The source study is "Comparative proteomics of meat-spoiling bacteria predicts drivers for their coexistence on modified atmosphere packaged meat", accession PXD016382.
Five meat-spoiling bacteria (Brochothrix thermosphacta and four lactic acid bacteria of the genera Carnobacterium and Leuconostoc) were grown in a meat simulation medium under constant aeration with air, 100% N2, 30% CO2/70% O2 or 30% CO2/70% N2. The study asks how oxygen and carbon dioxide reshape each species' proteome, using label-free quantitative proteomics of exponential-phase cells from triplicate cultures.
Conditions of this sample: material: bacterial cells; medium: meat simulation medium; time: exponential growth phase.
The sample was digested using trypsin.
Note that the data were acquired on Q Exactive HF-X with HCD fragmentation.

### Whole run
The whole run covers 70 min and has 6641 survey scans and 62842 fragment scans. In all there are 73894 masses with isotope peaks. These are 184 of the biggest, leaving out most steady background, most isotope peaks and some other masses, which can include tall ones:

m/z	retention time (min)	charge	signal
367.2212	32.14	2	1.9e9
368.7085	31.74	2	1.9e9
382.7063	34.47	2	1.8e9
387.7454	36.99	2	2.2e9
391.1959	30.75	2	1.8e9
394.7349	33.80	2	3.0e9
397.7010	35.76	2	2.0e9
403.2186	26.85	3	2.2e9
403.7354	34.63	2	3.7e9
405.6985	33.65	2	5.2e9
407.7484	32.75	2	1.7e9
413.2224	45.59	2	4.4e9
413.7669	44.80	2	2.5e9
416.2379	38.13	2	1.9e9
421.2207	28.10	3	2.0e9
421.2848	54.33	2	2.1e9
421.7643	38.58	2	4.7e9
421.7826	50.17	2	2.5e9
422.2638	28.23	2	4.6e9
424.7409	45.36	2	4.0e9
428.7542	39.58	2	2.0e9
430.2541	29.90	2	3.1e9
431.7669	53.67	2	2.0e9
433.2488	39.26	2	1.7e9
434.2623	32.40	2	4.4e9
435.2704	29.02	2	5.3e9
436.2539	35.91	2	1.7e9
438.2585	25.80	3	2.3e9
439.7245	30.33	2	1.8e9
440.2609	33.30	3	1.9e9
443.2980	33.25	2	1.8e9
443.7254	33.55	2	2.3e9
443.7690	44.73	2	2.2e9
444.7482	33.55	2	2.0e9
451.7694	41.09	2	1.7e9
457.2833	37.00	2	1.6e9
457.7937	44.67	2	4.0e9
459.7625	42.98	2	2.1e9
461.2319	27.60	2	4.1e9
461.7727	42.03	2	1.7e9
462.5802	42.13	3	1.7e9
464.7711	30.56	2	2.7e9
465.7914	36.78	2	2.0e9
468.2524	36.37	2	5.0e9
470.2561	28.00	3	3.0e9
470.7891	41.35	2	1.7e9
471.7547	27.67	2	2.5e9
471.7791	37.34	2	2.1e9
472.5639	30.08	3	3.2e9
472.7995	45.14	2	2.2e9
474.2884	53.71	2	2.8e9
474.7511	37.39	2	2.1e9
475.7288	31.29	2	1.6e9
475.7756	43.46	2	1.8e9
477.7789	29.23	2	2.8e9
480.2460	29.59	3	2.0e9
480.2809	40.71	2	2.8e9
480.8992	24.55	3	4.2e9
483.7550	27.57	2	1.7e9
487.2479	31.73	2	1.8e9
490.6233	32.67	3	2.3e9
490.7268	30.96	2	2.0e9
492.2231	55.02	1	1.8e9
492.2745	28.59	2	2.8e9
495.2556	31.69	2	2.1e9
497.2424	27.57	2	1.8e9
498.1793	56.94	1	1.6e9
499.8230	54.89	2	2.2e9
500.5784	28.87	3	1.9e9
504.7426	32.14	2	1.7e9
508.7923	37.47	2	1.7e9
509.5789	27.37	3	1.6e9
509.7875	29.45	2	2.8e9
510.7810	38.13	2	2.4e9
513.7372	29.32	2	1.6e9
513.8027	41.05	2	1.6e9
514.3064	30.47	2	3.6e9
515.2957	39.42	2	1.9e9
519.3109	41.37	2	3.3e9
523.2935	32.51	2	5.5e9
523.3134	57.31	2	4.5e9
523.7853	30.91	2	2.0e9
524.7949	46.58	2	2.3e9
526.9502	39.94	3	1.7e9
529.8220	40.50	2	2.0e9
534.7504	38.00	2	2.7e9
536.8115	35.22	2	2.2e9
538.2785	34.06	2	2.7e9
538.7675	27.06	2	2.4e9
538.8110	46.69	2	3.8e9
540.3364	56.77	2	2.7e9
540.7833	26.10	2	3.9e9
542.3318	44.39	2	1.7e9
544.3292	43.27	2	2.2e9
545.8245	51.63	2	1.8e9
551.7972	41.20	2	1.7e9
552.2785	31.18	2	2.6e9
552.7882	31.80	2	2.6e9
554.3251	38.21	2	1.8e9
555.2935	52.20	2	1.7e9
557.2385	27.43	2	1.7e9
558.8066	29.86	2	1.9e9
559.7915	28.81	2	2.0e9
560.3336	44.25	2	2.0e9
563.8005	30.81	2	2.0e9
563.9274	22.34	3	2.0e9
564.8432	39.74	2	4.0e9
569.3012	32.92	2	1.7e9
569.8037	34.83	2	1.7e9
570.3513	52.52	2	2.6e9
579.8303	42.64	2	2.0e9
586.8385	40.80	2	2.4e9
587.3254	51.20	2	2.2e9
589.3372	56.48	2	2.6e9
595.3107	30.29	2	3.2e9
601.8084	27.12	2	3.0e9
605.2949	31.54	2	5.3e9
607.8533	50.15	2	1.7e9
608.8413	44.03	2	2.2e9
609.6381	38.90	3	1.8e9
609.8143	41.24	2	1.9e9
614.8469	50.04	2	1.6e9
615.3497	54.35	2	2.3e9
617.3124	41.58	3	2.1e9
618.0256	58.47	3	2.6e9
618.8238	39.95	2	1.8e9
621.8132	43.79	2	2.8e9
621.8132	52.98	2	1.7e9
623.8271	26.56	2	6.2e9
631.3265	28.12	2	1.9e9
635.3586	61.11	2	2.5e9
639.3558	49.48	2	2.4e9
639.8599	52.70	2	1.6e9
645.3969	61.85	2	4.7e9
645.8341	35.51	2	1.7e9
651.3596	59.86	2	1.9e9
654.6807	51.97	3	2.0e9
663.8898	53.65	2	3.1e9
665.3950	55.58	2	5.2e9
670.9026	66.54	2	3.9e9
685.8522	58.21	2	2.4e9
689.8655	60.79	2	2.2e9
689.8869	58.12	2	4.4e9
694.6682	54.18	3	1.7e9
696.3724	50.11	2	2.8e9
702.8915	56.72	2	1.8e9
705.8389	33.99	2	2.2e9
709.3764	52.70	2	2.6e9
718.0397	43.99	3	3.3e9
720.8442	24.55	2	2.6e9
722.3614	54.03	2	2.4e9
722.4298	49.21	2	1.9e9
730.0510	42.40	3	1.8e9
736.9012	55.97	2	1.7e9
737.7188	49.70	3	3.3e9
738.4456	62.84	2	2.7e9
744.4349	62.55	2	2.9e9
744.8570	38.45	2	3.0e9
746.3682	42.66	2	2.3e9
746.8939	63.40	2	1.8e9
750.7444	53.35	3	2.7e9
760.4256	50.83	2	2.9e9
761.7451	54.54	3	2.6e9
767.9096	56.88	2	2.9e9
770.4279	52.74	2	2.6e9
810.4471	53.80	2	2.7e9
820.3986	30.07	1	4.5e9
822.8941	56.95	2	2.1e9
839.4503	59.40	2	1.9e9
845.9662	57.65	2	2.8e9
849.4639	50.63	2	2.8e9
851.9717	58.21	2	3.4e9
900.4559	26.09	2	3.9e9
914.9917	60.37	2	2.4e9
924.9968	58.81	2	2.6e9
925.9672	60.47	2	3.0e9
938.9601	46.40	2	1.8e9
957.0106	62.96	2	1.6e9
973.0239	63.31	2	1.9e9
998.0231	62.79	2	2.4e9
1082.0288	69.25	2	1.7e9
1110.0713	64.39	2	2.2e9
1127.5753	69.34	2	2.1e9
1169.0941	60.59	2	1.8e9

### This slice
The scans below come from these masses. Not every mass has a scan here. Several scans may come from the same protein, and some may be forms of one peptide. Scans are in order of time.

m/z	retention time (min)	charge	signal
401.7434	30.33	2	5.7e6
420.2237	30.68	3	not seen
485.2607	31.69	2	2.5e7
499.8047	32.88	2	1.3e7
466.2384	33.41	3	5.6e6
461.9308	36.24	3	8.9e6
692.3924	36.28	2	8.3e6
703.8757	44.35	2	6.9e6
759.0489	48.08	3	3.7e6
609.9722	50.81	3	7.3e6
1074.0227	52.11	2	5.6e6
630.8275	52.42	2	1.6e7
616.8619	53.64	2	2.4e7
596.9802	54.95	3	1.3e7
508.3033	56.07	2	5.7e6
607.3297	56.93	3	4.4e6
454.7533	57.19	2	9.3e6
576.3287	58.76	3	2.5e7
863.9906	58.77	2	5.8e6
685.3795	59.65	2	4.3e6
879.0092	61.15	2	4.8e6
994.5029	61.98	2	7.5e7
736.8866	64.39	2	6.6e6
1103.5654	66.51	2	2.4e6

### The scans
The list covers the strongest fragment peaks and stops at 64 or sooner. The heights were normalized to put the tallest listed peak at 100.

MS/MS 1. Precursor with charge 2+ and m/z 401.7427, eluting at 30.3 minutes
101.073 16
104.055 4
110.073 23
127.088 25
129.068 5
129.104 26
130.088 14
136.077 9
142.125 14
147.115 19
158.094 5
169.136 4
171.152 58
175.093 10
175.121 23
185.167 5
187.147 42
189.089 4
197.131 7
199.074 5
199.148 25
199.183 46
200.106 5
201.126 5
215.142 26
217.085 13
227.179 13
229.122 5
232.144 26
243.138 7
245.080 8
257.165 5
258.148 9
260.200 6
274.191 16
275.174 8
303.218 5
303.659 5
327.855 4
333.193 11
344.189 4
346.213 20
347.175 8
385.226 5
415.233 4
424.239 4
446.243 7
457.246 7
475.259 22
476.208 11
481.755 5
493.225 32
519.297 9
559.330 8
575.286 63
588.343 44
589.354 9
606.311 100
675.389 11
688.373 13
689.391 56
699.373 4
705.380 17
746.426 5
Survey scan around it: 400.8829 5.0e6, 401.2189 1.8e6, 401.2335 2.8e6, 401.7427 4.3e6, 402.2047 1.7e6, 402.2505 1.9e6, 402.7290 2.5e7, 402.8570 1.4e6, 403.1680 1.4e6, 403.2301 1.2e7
Marked peaks: 147.115 is y1, 275.174 is y2, 346.213 is y3, 475.259 is y4, 588.343 is y5, 689.391 is y6, 215.142 is b2, 129.104 is y1-H2O, 130.088 is y1-NH3, 257.165 is y2-H2O, 258.148 is y2-NH3, 457.246 is y4-H2O, 197.131 is b2-H2O, 187.147 is a2, 344.189 is int(TIE), 101.073 is imm. Q
Proposed peptide: ITIEAQK (50%) / ITLEAQK (50%)
Source protein: histidine kinase (RAK27_15075, A0AAW9JXG8)

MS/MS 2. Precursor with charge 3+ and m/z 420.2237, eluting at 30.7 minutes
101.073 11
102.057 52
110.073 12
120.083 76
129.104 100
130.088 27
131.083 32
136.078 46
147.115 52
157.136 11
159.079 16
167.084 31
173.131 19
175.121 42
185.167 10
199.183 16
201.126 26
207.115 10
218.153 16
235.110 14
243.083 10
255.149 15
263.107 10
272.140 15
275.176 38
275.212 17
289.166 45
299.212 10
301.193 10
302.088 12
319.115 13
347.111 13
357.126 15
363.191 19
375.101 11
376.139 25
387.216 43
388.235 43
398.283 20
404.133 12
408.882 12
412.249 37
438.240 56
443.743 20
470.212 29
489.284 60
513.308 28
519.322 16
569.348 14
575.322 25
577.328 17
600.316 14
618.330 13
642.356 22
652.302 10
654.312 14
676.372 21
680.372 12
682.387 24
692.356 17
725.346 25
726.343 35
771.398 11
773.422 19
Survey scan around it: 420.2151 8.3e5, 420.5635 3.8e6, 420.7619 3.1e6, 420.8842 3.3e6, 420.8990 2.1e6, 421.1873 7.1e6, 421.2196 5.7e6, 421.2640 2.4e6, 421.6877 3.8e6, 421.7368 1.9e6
Marked peaks: none
Proposed peptide: unidentified

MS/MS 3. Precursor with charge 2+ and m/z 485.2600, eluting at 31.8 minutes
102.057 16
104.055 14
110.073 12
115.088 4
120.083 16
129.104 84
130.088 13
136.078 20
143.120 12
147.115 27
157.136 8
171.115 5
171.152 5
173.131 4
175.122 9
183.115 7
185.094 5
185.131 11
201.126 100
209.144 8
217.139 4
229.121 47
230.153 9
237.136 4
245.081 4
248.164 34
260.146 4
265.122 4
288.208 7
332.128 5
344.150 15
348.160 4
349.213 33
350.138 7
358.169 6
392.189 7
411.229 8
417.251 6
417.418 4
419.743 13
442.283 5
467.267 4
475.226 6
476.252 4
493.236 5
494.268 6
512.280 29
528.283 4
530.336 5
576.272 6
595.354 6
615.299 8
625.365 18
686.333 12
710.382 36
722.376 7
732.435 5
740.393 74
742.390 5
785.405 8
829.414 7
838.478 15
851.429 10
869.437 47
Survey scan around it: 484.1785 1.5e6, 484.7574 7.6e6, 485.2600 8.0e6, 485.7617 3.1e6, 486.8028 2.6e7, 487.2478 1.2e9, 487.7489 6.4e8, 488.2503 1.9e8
Marked peaks: 147.115 is y1, 248.164 is y2, 349.213 is y3, 512.280 is y4, 625.365 is y5, 740.393 is y6, 869.437 is y7, 229.121 is b2, 344.150 is b3, 129.104 is y1-H2O, 130.088 is y1-NH3, 230.153 is y2-H2O, 494.268 is y4-H2O, 722.376 is y6-H2O, 851.429 is y7-H2O, 201.126 is a2, 245.081 is int(ED), 265.122 is int(YT), 358.169 is int(EDI), 392.189 is int(DIY), 493.236 is int(DIYT), 102.057 is imm. E, 136.078 is imm. Y
Proposed peptide: VEDIYTTK via the M+1 peak (90%) / MKDSFITK (5%)
Source protein: Protein translocase subunit SecA (secA, A0AAW9JZ44)

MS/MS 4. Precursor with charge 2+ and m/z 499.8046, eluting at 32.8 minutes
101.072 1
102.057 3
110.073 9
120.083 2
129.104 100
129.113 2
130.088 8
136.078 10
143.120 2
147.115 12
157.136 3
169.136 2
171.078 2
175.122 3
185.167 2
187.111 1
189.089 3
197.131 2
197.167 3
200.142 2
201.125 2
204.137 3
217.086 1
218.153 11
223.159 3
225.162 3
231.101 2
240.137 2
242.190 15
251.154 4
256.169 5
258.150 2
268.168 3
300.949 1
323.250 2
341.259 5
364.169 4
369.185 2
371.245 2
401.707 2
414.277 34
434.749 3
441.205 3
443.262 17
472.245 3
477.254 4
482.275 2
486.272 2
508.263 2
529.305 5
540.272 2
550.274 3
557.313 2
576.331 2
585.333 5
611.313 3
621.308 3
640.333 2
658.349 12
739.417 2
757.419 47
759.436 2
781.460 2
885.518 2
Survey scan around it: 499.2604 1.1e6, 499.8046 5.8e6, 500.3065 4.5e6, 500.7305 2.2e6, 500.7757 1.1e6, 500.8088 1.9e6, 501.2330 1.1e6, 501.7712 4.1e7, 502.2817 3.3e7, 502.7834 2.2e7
Marked peaks: 147.115 is y1, 218.153 is y2, 414.277 is y4, 529.305 is y5, 658.349 is y6, 757.419 is y7, 885.518 is y8, 443.262 is y8++, 242.190 is b2, 341.259 is b3, 585.333 is b5, 781.460 is b7, 129.104 is y1-H2O, 130.088 is y1-NH3, 200.142 is y2-H2O, 201.125 is y2-NH3, 640.333 is y6-H2O, 434.749 is y8-NH3++, 225.162 is b2-NH3, 323.250 is b3-H2O, 169.136 is int(PV-CO), 197.131 is int(PV), 268.168 is int(PVA), 441.205 is int(VEDP), 472.245 is int(KVED), 102.057 is imm. E
Proposed peptide: LKVEDPVAK (99%)
Source protein: LrgB family protein (RAK27_16425, A0AAW9K6J0)

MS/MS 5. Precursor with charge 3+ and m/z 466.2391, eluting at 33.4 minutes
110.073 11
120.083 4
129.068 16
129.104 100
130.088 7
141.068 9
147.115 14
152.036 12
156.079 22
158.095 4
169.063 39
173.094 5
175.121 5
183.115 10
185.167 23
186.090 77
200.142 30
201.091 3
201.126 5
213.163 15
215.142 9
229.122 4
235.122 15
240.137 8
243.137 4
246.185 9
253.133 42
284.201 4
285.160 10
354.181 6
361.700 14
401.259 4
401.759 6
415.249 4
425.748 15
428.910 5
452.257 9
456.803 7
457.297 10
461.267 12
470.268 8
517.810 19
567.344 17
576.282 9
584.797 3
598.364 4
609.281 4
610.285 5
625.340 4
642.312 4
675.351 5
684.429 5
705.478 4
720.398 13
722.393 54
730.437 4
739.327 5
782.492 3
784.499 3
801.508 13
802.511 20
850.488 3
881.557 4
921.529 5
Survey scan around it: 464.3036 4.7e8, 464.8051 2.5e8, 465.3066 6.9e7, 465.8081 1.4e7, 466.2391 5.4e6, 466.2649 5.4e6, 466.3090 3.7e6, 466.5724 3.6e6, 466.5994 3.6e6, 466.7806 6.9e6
Marked peaks: 175.121 is y1, 576.282 is y5, 675.351 is y6, 584.797 is y10++, 642.312 is y11++, 229.122 is b2, 158.095 is y1-NH3, 201.126 is a2, 110.073 is imm. H
Proposed peptide: LDLENHVSQADR (90%)
Source protein: TetR/AcrR family transcriptional regulator (RAK27_11640, A0AAW9K0B7)

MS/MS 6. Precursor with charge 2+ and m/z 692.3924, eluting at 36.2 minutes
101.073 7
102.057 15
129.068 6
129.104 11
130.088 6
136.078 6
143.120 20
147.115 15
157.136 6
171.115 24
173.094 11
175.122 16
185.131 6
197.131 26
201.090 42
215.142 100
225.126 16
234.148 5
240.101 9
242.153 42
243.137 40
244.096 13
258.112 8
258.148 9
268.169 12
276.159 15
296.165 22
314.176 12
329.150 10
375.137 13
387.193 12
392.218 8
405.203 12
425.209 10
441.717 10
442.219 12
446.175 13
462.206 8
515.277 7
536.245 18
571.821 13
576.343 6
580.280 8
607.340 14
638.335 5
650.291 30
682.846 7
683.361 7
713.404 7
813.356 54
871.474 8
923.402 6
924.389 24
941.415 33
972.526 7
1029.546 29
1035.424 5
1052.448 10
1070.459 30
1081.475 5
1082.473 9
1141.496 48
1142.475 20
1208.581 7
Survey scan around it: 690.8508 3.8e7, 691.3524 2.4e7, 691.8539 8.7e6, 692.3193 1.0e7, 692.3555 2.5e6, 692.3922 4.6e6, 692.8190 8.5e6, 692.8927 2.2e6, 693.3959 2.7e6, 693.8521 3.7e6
Marked peaks: 147.115 is y1, 234.148 is y2, 392.218 is y4, 576.343 is y6, 713.404 is y7, 871.474 is y9, 972.526 is y10, 1029.546 is y11, 515.277 is y11++, 571.821 is y12++, 607.340 is y13++, 171.115 is b2, 242.153 is b3, 129.104 is y1-H2O, 130.088 is y1-NH3, 143.120 is a2
Proposed peptide: GIALGTSAHAIGTSK (99%)
Source protein: LrgB family protein (RAK27_16425, A0AAW9K6J0)
Likely co-fragmented peptide: ELAEQYNMEEK (2+), giving 243.137 is b2, 276.159 is y2, 314.176 is b3, 405.203 is y3, 536.245 is y4, 650.291 is y5, 813.356 is y6, 941.415 is y7, 1070.459 is y8, 1141.496 is y9

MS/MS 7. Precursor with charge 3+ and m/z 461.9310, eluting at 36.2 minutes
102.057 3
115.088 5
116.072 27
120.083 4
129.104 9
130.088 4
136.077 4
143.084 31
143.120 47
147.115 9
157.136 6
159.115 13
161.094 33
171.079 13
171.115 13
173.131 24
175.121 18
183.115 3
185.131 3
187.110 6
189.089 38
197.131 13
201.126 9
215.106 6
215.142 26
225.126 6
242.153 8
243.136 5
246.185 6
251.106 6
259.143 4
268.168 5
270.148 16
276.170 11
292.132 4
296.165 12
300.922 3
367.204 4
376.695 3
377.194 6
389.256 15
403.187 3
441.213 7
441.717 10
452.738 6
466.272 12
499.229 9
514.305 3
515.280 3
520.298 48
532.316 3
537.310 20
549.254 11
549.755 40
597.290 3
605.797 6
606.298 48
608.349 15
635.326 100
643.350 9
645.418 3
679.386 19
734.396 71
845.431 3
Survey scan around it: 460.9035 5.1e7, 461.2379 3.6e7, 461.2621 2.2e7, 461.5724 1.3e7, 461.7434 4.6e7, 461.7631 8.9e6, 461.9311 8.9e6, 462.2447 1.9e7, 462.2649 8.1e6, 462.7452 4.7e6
Same neutral mass as scan 6, at another charge and at about the same time. The peaks in common include that scan's b2, b3, y1 and y11++.
Marked peaks: 147.115 is y1, 515.280 is y11++, 171.115 is b2, 242.153 is b3, 129.104 is y1-H2O, 130.088 is y1-NH3, 143.120 is a2
Proposed peptide: GIALGTSAHAIGTSK (90%)
Source protein: LrgB family protein (RAK27_16425, A0AAW9K6J0)

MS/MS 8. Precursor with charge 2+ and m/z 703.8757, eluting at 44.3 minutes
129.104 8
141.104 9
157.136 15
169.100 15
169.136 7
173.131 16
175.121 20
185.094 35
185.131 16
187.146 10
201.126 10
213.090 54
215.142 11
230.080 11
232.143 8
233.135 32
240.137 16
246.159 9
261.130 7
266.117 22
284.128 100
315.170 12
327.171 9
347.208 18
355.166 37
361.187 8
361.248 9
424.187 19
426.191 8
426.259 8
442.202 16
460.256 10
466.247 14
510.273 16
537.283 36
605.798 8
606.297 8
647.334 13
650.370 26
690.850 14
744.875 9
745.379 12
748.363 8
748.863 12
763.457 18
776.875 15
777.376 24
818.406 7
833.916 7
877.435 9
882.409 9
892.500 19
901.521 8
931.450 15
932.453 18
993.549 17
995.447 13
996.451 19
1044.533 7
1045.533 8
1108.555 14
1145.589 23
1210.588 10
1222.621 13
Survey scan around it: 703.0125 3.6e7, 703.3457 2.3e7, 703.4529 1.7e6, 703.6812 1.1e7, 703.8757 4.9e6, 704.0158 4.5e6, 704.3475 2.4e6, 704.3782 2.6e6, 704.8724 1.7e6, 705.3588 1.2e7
Marked peaks: 175.121 is y1, 466.247 is y3, 537.283 is y4, 650.370 is y5, 763.457 is y6, 892.500 is y7, 993.549 is y8, 1222.621 is y10, 647.334 is y11++, 185.131 is b2, 157.136 is a2
Proposed peptide: LANDTELLAYQR (99%)
Source protein: TetR/AcrR family transcriptional regulator (RAK27_11640, A0AAW9K0B7)
Likely co-fragmented peptide: DPAASLGNGLTINSM[+15.9949]HYTAR (3+), giving 213.090 is b2, 246.159 is y2, 284.128 is b3, 347.208 is y3, 355.166 is b4, 442.202 is b5, 510.273 is y4, 995.447 is y8

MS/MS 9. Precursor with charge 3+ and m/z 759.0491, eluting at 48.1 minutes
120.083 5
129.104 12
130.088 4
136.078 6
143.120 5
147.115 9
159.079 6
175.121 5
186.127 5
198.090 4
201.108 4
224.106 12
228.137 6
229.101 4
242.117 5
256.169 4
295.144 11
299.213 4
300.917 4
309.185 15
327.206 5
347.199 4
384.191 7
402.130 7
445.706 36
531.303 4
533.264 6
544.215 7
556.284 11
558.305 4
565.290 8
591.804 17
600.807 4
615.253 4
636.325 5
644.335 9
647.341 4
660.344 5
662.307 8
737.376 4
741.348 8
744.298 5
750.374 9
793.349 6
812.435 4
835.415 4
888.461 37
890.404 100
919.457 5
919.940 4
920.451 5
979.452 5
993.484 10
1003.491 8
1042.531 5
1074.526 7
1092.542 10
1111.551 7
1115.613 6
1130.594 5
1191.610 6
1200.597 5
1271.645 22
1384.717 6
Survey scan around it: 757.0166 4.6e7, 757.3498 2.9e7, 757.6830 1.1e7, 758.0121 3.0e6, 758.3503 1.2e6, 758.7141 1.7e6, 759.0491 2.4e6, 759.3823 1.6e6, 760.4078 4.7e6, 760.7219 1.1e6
Marked peaks: 147.115 is y1, 347.199 is y3, 533.264 is y5, 662.307 is y6, 793.349 is y7, 890.404 is y8, 445.706 is y8++, 1003.491 is y9, 1074.526 is y10, 186.127 is b2, 531.303 is b5, 660.344 is b6, 888.461 is b8, 1042.531 is b10, 565.290 is b11++, 1200.597 is b12, 600.807 is b12++, 1271.645 is b13, 636.325 is b13++, 1384.717 is b14, 129.104 is y1-H2O, 130.088 is y1-NH3, 920.451 is y18-NH3++, 1111.551 is b11-H2O, 556.284 is b11-H2O++, 591.804 is b12-H2O++, 159.079 is int(SA), 201.108 is int(PM-CO), 224.106 is int(PGS-H2O), 229.101 is int(PM), 242.117 is int(PGS), 256.169 is int(AAI), 384.191 is int(PGSAA), 544.215 is int(PMEAD), 615.253 is int(PMEADA)
Proposed peptide: KGMTIEVEPGSAAIPMEADAEK via the M+1 peak (99%)
Source protein: histidine kinase (RAK27_15075, A0AAW9JXG8)

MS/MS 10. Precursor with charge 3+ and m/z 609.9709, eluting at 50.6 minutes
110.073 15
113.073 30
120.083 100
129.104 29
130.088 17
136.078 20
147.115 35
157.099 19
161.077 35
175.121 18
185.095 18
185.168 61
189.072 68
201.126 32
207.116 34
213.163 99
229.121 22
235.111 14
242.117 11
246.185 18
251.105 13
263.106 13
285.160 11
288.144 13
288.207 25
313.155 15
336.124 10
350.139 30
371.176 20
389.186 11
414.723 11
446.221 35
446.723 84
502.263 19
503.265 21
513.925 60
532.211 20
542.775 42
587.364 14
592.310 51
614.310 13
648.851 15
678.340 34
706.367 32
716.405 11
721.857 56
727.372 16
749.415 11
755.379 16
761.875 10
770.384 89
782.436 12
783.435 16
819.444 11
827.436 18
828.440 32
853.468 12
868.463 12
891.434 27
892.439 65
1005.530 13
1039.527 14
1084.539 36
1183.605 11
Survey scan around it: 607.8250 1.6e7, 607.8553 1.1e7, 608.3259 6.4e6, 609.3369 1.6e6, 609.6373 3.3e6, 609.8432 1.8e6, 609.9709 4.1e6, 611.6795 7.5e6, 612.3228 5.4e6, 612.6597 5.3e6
Marked peaks: none
Proposed peptide: none found

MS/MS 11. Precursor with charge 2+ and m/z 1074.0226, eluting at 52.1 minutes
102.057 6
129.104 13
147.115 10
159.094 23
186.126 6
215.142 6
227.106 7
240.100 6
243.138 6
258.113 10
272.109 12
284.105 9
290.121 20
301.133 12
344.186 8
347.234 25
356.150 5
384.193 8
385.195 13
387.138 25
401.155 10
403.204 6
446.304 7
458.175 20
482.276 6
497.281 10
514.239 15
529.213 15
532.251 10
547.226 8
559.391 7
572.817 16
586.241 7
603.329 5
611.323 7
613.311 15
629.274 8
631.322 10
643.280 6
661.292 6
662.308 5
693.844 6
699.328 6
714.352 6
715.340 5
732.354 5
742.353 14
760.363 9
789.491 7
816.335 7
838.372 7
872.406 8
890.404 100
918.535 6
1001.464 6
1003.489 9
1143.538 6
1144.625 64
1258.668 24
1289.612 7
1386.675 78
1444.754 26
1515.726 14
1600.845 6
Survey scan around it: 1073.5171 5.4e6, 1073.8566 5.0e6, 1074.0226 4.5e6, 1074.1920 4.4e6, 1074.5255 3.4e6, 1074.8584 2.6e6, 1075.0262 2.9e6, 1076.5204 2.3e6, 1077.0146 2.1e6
Marked peaks: 147.115 is y1, 662.308 is y6, 890.404 is y8, 1003.489 is y9, 1289.612 is y13, 1386.675 is y14, 693.844 is y14++, 1515.726 is y15, 872.406 is y17++, 290.121 is b3, 403.204 is b4, 532.251 is b5, 631.322 is b6, 760.363 is b7, 1001.464 is b10, 1143.538 is b12, 129.104 is y1-H2O, 272.109 is b3-H2O, 385.195 is b4-H2O, 514.239 is b5-H2O, 613.311 is b6-H2O, 742.353 is b7-H2O, 603.329 is a6, 215.142 is int(TI), 227.106 is int(EP), 243.138 is int(IE), 258.113 is int(ADA), 344.186 is int(TIE), 384.193 is int(PGSAA), 497.281 is int(PGSAAI), 102.057 is imm. E
Proposed peptide: GMTIEVEPGSAAIPMEADAEK via the M+1 peak (99%)
Source protein: histidine kinase (RAK27_15075, A0AAW9JXG8)

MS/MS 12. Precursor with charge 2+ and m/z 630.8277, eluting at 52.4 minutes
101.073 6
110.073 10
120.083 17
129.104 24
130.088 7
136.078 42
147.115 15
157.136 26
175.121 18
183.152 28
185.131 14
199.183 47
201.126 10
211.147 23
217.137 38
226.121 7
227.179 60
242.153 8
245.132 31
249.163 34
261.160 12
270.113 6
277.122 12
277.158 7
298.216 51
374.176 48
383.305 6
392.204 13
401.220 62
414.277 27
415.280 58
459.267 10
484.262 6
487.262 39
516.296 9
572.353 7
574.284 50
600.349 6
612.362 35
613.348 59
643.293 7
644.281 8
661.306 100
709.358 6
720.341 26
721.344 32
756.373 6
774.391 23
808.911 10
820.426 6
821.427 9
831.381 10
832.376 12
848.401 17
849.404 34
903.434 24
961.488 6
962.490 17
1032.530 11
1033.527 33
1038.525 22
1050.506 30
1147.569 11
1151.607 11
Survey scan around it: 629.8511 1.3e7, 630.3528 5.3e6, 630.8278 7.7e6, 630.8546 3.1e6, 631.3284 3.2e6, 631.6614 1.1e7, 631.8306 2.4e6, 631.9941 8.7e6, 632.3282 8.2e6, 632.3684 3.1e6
Marked peaks: 147.115 is y1, 261.160 is y2, 392.204 is y3, 661.306 is y6, 774.391 is y7, 903.434 is y8, 1050.506 is y9, 1147.569 is y10, 574.284 is y10++, 211.147 is b2, 487.262 is b4, 600.349 is b5, 129.104 is y1-H2O, 130.088 is y1-NH3, 643.293 is y6-H2O, 644.281 is y6-NH3, 183.152 is a2, 459.267 is a4, 572.353 is a5, 270.113 is int(PGD), 374.176 is int(PFE), 120.083 is imm. F
Proposed peptide: IPFELPGDMNK (99%)
Source protein: histidine kinase (RAK27_15075, A0AAW9JXG8)
Likely co-fragmented peptide: LLAIQGFDPER (2+), giving 175.121 is y1, 227.179 is b2, 298.216 is b3, 401.220 is y3, 720.341 is y6, 848.401 is y7, 961.488 is y8, 1032.530 is y9

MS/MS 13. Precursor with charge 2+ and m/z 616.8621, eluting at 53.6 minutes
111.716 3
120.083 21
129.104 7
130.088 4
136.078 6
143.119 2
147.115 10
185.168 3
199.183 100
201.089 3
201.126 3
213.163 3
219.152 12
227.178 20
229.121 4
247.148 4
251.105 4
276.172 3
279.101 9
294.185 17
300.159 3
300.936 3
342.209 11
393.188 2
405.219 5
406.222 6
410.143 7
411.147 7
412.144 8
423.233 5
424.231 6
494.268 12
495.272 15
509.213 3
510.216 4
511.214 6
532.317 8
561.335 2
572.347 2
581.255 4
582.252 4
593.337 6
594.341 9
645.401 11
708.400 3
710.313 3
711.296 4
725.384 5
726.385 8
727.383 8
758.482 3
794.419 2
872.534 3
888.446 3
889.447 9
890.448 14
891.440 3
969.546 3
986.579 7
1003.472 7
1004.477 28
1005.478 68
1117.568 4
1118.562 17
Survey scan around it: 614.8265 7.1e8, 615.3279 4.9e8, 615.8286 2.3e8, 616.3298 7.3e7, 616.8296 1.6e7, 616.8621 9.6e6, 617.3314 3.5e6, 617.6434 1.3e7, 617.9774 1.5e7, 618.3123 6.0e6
Marked peaks: 147.115 is y1, 532.317 is y5, 645.401 is y6, 758.482 is y7, 872.534 is y8, 986.579 is y9, 247.148 is b2, 129.104 is y1-H2O, 130.088 is y1-NH3, 969.546 is y9-NH3, 219.152 is a2, 120.083 is imm. F
Proposed peptide: VFNNLISNALK (90%)
Source protein: histidine kinase (RAK27_15075, A0AAW9JXG8)

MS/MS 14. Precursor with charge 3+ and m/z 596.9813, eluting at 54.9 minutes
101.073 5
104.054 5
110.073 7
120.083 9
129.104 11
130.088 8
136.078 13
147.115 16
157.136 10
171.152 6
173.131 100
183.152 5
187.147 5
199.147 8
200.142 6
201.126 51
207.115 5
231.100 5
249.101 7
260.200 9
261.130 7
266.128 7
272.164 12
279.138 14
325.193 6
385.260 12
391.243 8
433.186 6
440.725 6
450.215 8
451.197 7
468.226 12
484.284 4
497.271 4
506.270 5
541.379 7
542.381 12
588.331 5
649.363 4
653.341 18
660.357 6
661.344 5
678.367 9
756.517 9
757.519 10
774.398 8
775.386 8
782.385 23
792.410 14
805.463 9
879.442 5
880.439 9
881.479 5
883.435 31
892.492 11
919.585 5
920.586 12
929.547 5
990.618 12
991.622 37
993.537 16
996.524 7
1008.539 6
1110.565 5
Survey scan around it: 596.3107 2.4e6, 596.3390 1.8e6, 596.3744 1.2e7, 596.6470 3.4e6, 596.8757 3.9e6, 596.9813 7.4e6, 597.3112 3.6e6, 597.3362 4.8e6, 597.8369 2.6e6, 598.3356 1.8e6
Marked peaks: 147.115 is y1, 260.200 is y2, 391.243 is y3, 506.270 is y4, 653.341 is y5, 782.385 is y6, 883.435 is y7, 996.524 is y8, 1110.565 is y9, 266.128 is b2, 468.226 is b4, 678.367 is b6, 792.410 is b7, 129.104 is y1-H2O, 130.088 is y1-NH3, 249.101 is b2-NH3, 450.215 is b4-H2O, 451.197 is b4-NH3, 660.357 is b6-H2O, 661.344 is b6-NH3, 774.398 is b7-H2O, 775.386 is b7-NH3, 101.073 is a1, 325.193 is int(PLN), 104.054 is imm. M, 110.073 is imm. H, 120.083 is imm. F
Proposed peptide: QHTTPLNLTEFDMLK via the M+1 peak (90%)
Likely co-fragmented peptide: SLTSGVEM[+15.9949]LLK (2+), giving 201.126 is b2, 649.363 is y5, 805.463 is y7, 892.492 is y8, 993.537 is y9

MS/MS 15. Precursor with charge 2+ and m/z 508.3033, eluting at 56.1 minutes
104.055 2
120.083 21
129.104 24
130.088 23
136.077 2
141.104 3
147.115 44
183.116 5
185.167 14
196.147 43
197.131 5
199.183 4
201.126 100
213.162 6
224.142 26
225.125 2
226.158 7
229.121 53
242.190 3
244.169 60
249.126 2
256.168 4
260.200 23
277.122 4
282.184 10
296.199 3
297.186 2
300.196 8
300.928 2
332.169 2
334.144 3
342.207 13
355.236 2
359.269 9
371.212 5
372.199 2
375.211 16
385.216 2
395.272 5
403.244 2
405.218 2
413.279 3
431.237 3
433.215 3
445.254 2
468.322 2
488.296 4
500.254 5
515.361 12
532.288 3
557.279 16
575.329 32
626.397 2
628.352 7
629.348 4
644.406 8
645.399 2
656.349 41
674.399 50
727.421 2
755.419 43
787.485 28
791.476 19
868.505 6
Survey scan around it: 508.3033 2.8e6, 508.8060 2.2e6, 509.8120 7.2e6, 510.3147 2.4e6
Marked peaks: 147.115 is y1, 244.169 is y2, 375.211 is y3, 488.296 is y4, 575.329 is y5, 674.399 is y6, 787.485 is y7, 229.121 is b2, 342.207 is b3, 129.104 is y1-H2O, 130.088 is y1-NH3, 226.158 is y2-H2O, 201.126 is a2, 185.167 is int(IV-CO), 213.162 is int(IV), 282.184 is int(IVS-H2O), 300.196 is int(IVS), 332.169 is int(SIM), 413.279 is int(LIVS), 431.237 is int(VSIM), 104.055 is imm. M
Proposed peptide: DLIVSIMPK (99%)
Source protein: LrgB family protein (RAK27_16425, A0AAW9K6J0)

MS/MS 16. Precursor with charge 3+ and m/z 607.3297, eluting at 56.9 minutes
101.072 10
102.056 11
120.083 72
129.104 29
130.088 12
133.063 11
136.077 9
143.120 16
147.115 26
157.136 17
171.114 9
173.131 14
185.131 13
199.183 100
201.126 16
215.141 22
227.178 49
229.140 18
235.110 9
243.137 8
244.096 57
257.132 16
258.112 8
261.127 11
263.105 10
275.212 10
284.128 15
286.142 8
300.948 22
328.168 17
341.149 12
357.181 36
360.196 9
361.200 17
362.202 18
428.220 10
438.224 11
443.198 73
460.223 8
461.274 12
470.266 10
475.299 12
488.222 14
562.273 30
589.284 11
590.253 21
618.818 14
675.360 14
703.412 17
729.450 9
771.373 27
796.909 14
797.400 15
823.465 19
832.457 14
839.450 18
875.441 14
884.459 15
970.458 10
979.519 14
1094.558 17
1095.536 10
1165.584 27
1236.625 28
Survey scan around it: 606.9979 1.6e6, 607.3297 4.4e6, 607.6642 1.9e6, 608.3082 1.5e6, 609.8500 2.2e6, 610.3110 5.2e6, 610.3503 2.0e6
Marked peaks: 147.115 is y1, 275.212 is y2, 475.299 is y4, 703.412 is y6, 832.457 is y7, 979.519 is y8, 1094.558 is y9, 1165.584 is y10, 1236.625 is y11, 618.818 is y11++, 675.360 is y12++, 796.909 is y14++, 227.178 is b2, 470.266 is b4, 129.104 is y1-H2O, 130.088 is y1-NH3, 199.183 is a2, 258.112 is int(AAD), 357.181 is int(LDQ), 428.220 is int(DQLA), 101.072 is imm. Q, 102.056 is imm. E, 120.083 is imm. F
Proposed peptide: LLDQLAADFELDAEKK via the M+1 peak (99%)
Source protein: histidine kinase (RAK27_15075, A0AAW9JXG8)

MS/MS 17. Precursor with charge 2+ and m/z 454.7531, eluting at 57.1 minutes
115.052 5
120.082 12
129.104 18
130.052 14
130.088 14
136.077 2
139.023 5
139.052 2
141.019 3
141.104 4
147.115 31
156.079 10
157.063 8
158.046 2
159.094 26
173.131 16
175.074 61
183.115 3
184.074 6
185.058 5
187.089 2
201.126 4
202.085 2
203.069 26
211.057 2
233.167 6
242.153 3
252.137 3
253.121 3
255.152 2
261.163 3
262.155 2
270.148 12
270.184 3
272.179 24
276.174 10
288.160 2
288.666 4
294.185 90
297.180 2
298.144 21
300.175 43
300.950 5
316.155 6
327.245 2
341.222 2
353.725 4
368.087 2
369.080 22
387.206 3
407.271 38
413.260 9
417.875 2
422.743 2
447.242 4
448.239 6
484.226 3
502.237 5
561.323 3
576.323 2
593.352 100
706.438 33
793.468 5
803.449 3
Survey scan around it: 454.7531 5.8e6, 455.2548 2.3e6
Marked peaks: 147.115 is y1, 294.185 is y2, 407.271 is y3, 593.352 is y4, 297.180 is y4++, 706.438 is y5, 353.725 is y5++, 793.468 is y6, 203.069 is b2, 316.155 is b3, 502.237 is b4, 129.104 is y1-H2O, 130.088 is y1-NH3, 276.174 is y2-H2O, 576.323 is y4-NH3, 288.666 is y4-NH3++, 185.058 is b2-H2O, 298.144 is b3-H2O, 484.226 is b4-H2O, 175.074 is a2, 288.160 is a3, 173.131 is int(SI-CO), 183.115 is int(SI-H2O), 201.126 is int(SI), 233.167 is int(IF-CO), 261.163 is int(IF), 272.179 is int(IW-CO), 300.175 is int(IW), 387.206 is int(SIW), 413.260 is int(IWI), 447.242 is int(WIF), 120.082 is imm. F, 159.094 is imm. W
Proposed peptide: DSIWIFK (99%)
Source protein: histidine kinase (RAK27_15075, A0AAW9JXG8)

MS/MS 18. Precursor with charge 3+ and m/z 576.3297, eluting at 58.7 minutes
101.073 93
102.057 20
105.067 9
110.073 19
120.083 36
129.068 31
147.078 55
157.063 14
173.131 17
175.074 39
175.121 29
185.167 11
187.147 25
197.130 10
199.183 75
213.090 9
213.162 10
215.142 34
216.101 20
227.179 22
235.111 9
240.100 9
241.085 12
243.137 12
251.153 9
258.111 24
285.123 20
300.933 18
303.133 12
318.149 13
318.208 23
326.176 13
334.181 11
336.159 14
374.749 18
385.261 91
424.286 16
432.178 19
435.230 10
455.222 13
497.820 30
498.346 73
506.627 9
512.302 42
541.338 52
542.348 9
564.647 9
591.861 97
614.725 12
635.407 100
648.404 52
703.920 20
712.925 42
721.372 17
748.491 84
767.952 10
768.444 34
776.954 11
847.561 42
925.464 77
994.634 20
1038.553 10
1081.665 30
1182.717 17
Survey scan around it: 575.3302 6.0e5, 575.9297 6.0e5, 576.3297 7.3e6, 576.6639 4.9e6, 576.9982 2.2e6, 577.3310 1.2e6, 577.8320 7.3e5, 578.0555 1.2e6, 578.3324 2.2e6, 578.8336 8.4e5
Marked peaks: 175.121 is y1, 385.261 is y3, 498.346 is y4, 635.407 is y5, 318.208 is y5++, 748.491 is y6, 374.749 is y6++, 847.561 is y7, 424.286 is y7++, 994.634 is y8, 497.820 is y8++, 1081.665 is y9, 541.338 is y9++, 1182.717 is y10, 591.861 is y10++, 648.404 is y11++, 712.925 is y12++, 776.954 is y13++, 175.074 is b2, 303.133 is b3, 432.178 is b4, 703.920 is y12-H2O++, 767.952 is y13-H2O++, 768.444 is y13-NH3++, 157.063 is b2-H2O, 285.123 is b3-H2O, 147.078 is a2, 185.167 is int(VL-CO), 187.147 is int(LT-CO), 197.130 is int(LT-H2O), 213.162 is int(VL), 215.142 is int(LT), 216.101 is int(SQ), 235.111 is int(SF), 240.100 is int(QE-H2O), 243.137 is int(EL), 251.153 is int(LH), 258.111 is int(QE), 318.149 is int(TSF-H2O), 334.181 is int(SFV), 336.159 is int(TSF), 435.230 is int(TSFV), 101.073 is imm. Q, 102.057 is imm. E, 110.073 is imm. H, 120.083 is imm. F
Proposed peptide: SSQELTSFVLHLPIR (99%)
Source protein: histidine kinase (RAK27_15075, A0AAW9JXG8)

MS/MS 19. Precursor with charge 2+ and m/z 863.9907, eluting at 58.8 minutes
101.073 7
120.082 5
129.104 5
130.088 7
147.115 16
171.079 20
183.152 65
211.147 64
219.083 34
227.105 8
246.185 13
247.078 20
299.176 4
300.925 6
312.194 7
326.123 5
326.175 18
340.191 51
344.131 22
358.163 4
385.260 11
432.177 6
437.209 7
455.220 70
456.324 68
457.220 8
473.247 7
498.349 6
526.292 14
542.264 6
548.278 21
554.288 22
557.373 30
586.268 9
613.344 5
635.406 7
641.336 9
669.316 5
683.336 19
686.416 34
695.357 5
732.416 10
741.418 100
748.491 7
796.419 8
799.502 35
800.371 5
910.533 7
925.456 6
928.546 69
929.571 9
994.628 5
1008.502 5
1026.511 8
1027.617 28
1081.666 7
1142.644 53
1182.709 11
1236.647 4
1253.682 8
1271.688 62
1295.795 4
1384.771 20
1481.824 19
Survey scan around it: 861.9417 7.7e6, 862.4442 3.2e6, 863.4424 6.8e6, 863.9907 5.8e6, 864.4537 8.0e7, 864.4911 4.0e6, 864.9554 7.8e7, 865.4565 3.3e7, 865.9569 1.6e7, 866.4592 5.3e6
Same neutral mass as scan 18, at another charge and at about the same time. Shared peaks include that scan's b4, y3, y4, y5, y6, y8, y9 and y10.
Marked peaks: 385.260 is y3, 498.349 is y4, 635.406 is y5, 748.491 is y6, 994.628 is y8, 1081.666 is y9, 1182.709 is y10, 1295.795 is y11, 432.177 is b4, 101.073 is imm. Q, 120.082 is imm. F
Proposed peptide: SSQELTSFVLHLPIR (90%)
Source protein: histidine kinase (RAK27_15075, A0AAW9JXG8)
Likely co-fragmented peptide: DMPLEDVEIETPLVK (2+), giving 147.115 is y1, 246.185 is y2, 247.078 is b2, 344.131 is b3, 456.324 is y4, 457.220 is b4, 557.373 is y5, 686.416 is y6, 799.502 is y7, 928.546 is y8, 1027.617 is y9, 1142.644 is y10, 1271.688 is y11, 1384.771 is y12, 1481.824 is y13

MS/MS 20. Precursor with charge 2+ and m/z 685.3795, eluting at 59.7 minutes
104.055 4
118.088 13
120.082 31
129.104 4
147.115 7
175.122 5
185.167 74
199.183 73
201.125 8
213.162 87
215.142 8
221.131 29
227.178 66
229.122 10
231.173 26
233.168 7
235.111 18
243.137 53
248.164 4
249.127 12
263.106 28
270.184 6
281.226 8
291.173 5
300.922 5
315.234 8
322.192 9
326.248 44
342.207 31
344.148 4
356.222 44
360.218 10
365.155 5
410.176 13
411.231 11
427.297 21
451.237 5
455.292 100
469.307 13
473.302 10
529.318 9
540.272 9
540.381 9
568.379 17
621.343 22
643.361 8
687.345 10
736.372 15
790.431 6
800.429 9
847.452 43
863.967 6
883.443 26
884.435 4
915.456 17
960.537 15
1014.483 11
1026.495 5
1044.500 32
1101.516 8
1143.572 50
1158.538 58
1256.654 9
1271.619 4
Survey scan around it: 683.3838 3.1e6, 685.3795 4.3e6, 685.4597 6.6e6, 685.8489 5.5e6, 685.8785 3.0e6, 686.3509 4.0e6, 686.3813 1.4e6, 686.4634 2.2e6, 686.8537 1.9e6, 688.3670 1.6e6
Marked peaks: 147.115 is y1, 248.164 is y2, 411.231 is y3, 540.272 is y4, 687.345 is y5, 800.429 is y6, 915.456 is y7, 1044.500 is y8, 1143.572 is y9, 1256.654 is y10, 227.178 is b2, 326.248 is b3, 455.292 is b4, 129.104 is y1-H2O, 1026.495 is y8-H2O, 199.183 is a2, 427.297 is a4, 342.207 is int(LVE), 344.148 is int(VED), 120.082 is imm. F
Proposed peptide: ILVEDLFEYTK (90%)
Source protein: histidine kinase (RAK27_15075, A0AAW9JXG8)
Likely co-fragmented peptide: VLGSMFDGIEFR (2+), giving 175.122 is y1, 213.162 is b2, 270.184 is b3, 322.192 is y2, 451.237 is y3, 621.343 is y5, 736.372 is y6, 883.443 is y7, 1014.483 is y8, 1101.516 is y9, 1158.538 is y10, 1271.619 is y11

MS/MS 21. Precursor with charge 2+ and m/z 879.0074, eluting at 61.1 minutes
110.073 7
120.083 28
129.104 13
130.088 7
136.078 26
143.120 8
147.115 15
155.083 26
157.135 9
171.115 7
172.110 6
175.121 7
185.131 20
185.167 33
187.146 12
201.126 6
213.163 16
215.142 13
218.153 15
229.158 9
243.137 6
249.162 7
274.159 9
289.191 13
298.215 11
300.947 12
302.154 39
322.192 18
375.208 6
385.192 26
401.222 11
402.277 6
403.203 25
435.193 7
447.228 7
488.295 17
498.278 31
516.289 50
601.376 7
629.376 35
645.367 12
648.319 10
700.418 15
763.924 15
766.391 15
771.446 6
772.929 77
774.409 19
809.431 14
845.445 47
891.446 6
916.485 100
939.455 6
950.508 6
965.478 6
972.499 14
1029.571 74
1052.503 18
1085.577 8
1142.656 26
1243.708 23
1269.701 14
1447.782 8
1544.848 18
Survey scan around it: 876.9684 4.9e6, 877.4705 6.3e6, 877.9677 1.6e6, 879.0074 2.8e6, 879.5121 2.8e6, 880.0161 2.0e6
Marked peaks: 147.115 is y1, 218.153 is y2, 289.191 is y3, 402.277 is y4, 645.367 is y6, 774.409 is y7, 845.445 is y8, 916.485 is y9, 1029.571 is y10, 1142.656 is y11, 1243.708 is y12, 1544.848 is y15, 772.929 is y15++, 213.163 is b2, 129.104 is y1-H2O, 130.088 is y1-NH3, 201.126 is y2-NH3, 763.924 is y15-H2O++, 185.167 is a2, 155.083 is int(PG), 157.135 is int(IA-CO), 185.131 is int(IA), 187.146 is int(TL-CO), 215.142 is int(TL), 243.137 is int(EL), 298.215 is int(LIA), 302.154 is int(PGF), 403.203 is int(PGFT), 516.289 is int(PGFTL), 629.376 is int(PGFTLI), 120.083 is imm. F
Proposed peptide: VIPGFTLIAAENELAAK (99%)
Source protein: Glycerate kinase (RAK27_07830, A0AAW9JTH8)

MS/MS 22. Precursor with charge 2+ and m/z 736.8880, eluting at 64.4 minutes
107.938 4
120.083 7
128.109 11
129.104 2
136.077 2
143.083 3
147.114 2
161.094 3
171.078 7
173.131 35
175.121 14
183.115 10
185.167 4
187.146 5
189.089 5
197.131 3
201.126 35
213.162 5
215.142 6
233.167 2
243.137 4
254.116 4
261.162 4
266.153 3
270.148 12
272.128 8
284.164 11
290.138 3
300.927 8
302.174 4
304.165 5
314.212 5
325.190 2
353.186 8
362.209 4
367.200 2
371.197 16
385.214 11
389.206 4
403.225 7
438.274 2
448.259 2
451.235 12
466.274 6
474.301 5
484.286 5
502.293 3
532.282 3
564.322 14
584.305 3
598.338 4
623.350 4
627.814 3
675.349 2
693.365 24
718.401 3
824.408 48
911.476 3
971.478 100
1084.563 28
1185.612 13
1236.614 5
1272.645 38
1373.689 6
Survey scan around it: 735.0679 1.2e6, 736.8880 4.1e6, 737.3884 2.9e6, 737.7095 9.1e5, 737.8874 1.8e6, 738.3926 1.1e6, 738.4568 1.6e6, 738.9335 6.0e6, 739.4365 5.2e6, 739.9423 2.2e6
Marked peaks: 175.121 is y1, 304.165 is y2, 451.235 is y3, 564.322 is y4, 693.365 is y5, 824.408 is y6, 971.478 is y7, 1084.563 is y8, 1185.612 is y9, 1272.645 is y10, 1373.689 is y11, 201.126 is b2, 389.206 is b4, 502.293 is b5, 675.349 is y5-H2O, 584.305 is y9-H2O++, 183.115 is b2-H2O, 270.148 is b3-H2O, 371.197 is b4-H2O, 484.286 is b5-H2O, 173.131 is a2, 474.301 is a5, 161.094 is int(TS-CO), 171.078 is int(TS-H2O), 187.146 is int(TL-CO), 189.089 is int(TS), 197.131 is int(TL-H2O), 215.142 is int(TL), 233.167 is int(LF-CO), 243.137 is int(EL), 261.162 is int(LF), 272.128 is int(TST-H2O), 284.164 is int(STL-H2O), 290.138 is int(TST), 302.174 is int(STL), 362.209 is int(TLF), 403.225 is int(TSTL), 120.083 is imm. F
Proposed peptide: VTSTLFMELFER (99%)
Source protein: TetR/AcrR family transcriptional regulator (RAK27_11640, A0AAW9K0B7)

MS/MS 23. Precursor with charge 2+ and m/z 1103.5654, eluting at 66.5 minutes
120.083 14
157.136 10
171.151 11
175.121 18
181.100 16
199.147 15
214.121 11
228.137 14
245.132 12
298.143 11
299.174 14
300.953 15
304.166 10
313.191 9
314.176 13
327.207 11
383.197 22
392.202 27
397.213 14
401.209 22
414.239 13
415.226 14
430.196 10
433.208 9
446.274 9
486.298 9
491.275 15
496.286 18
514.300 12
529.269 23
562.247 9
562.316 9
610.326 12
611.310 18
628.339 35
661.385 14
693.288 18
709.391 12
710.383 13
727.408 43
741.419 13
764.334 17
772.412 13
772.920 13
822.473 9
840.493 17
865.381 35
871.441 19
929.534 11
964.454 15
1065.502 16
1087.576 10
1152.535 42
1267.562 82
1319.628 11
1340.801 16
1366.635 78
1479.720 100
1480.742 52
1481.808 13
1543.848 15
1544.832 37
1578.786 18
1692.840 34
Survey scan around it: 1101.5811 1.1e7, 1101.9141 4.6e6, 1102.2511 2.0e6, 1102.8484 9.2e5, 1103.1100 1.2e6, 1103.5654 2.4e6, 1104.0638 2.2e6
Marked peaks: 175.121 is y1, 304.166 is y2, 433.208 is y3, 764.334 is y6, 865.381 is y7, 964.454 is y8, 1065.502 is y9, 1152.535 is y10, 1267.562 is y11, 1366.635 is y12, 1479.720 is y13, 1578.786 is y14, 1692.840 is y15, 199.147 is b2, 314.176 is b3, 401.209 is b4, 628.339 is b6, 727.408 is b7, 840.493 is b8, 383.197 is b4-H2O, 496.286 is b5-H2O, 610.326 is b6-H2O, 611.310 is b6-NH3, 709.391 is b7-H2O, 710.383 is b7-NH3, 171.151 is a2, 214.121 is int(NV), 228.137 is int(IN), 327.207 is int(INV), 414.239 is int(SINV), 415.226 is int(VDSI), 430.196 is int(DSIN)
Proposed peptide: VVDSINVLVDSTVTAMEEER (99%)
Source protein: histidine kinase (RAK27_15075, A0AAW9JXG8)

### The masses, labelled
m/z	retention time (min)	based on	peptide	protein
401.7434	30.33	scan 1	ITIEAQK (I or L uncertain)	histidine kinase (A0AAW9JXG8)
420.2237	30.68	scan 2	no label	-
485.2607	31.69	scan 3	VEDIYTTK via the M+1 peak	secA
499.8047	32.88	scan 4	LKVEDPVAK	LrgB family protein (A0AAW9K6J0)
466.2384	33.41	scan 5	LDLENHVSQADR	TetR/AcrR family transcriptional regulator (A0AAW9K0B7)
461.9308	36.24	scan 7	GIALGTSAHAIGTSK	LrgB family protein (A0AAW9K6J0)
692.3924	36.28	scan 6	GIALGTSAHAIGTSK	LrgB family protein (A0AAW9K6J0)
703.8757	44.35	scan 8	LANDTELLAYQR	TetR/AcrR family transcriptional regulator (A0AAW9K0B7)
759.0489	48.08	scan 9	KGMTIEVEPGSAAIPMEADAEK via the M+1 peak	histidine kinase (A0AAW9JXG8)
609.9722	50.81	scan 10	no label	-
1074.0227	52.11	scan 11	GMTIEVEPGSAAIPMEADAEK via the M+1 peak	histidine kinase (A0AAW9JXG8)
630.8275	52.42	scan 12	IPFELPGDMNK	histidine kinase (A0AAW9JXG8)
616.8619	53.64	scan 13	VFNNLISNALK	histidine kinase (A0AAW9JXG8)
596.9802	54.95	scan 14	QHTTPLNLTEFDMLK via the M+1 peak	-
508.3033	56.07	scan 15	DLIVSIMPK	LrgB family protein (A0AAW9K6J0)
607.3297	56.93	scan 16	LLDQLAADFELDAEKK via the M+1 peak	histidine kinase (A0AAW9JXG8)
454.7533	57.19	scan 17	DSIWIFK	histidine kinase (A0AAW9JXG8)
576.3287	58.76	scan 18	SSQELTSFVLHLPIR	histidine kinase (A0AAW9JXG8)
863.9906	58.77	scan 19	SSQELTSFVLHLPIR	histidine kinase (A0AAW9JXG8)
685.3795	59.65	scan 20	ILVEDLFEYTK	histidine kinase (A0AAW9JXG8)
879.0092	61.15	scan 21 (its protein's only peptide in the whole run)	VIPGFTLIAAENELAAK	Glycerate kinase (A0AAW9JTH8) (rests on one peptide)
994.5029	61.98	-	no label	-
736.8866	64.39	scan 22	VTSTLFMELFER	TetR/AcrR family transcriptional regulator (A0AAW9K0B7)
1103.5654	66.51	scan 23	VVDSINVLVDSTVTAMEEER	histidine kinase (A0AAW9JXG8)

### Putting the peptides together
- Scans 1, 9, 11, 12, 13, 16, 17, 18, 19, 20 and 23: 10 peptides of histidine kinase (RAK27_15075, A0AAW9JXG8). These scans cover residues 45-51, 112-142, 200-210, 228-264, 268-278, 286-292 and 356-370 of its 377 residues.
- Scans 4, 6, 7 and 15: 3 peptides of LrgB family protein (RAK27_16425, A0AAW9K6J0). These scans cover residues 126-134 and 177-200 of its 239 residues.
- Scans 5, 8 and 22: 3 peptides of TetR/AcrR family transcriptional regulator (RAK27_11640, A0AAW9K0B7). These scans cover residues 111-134 and 171-182 of its 186 residues.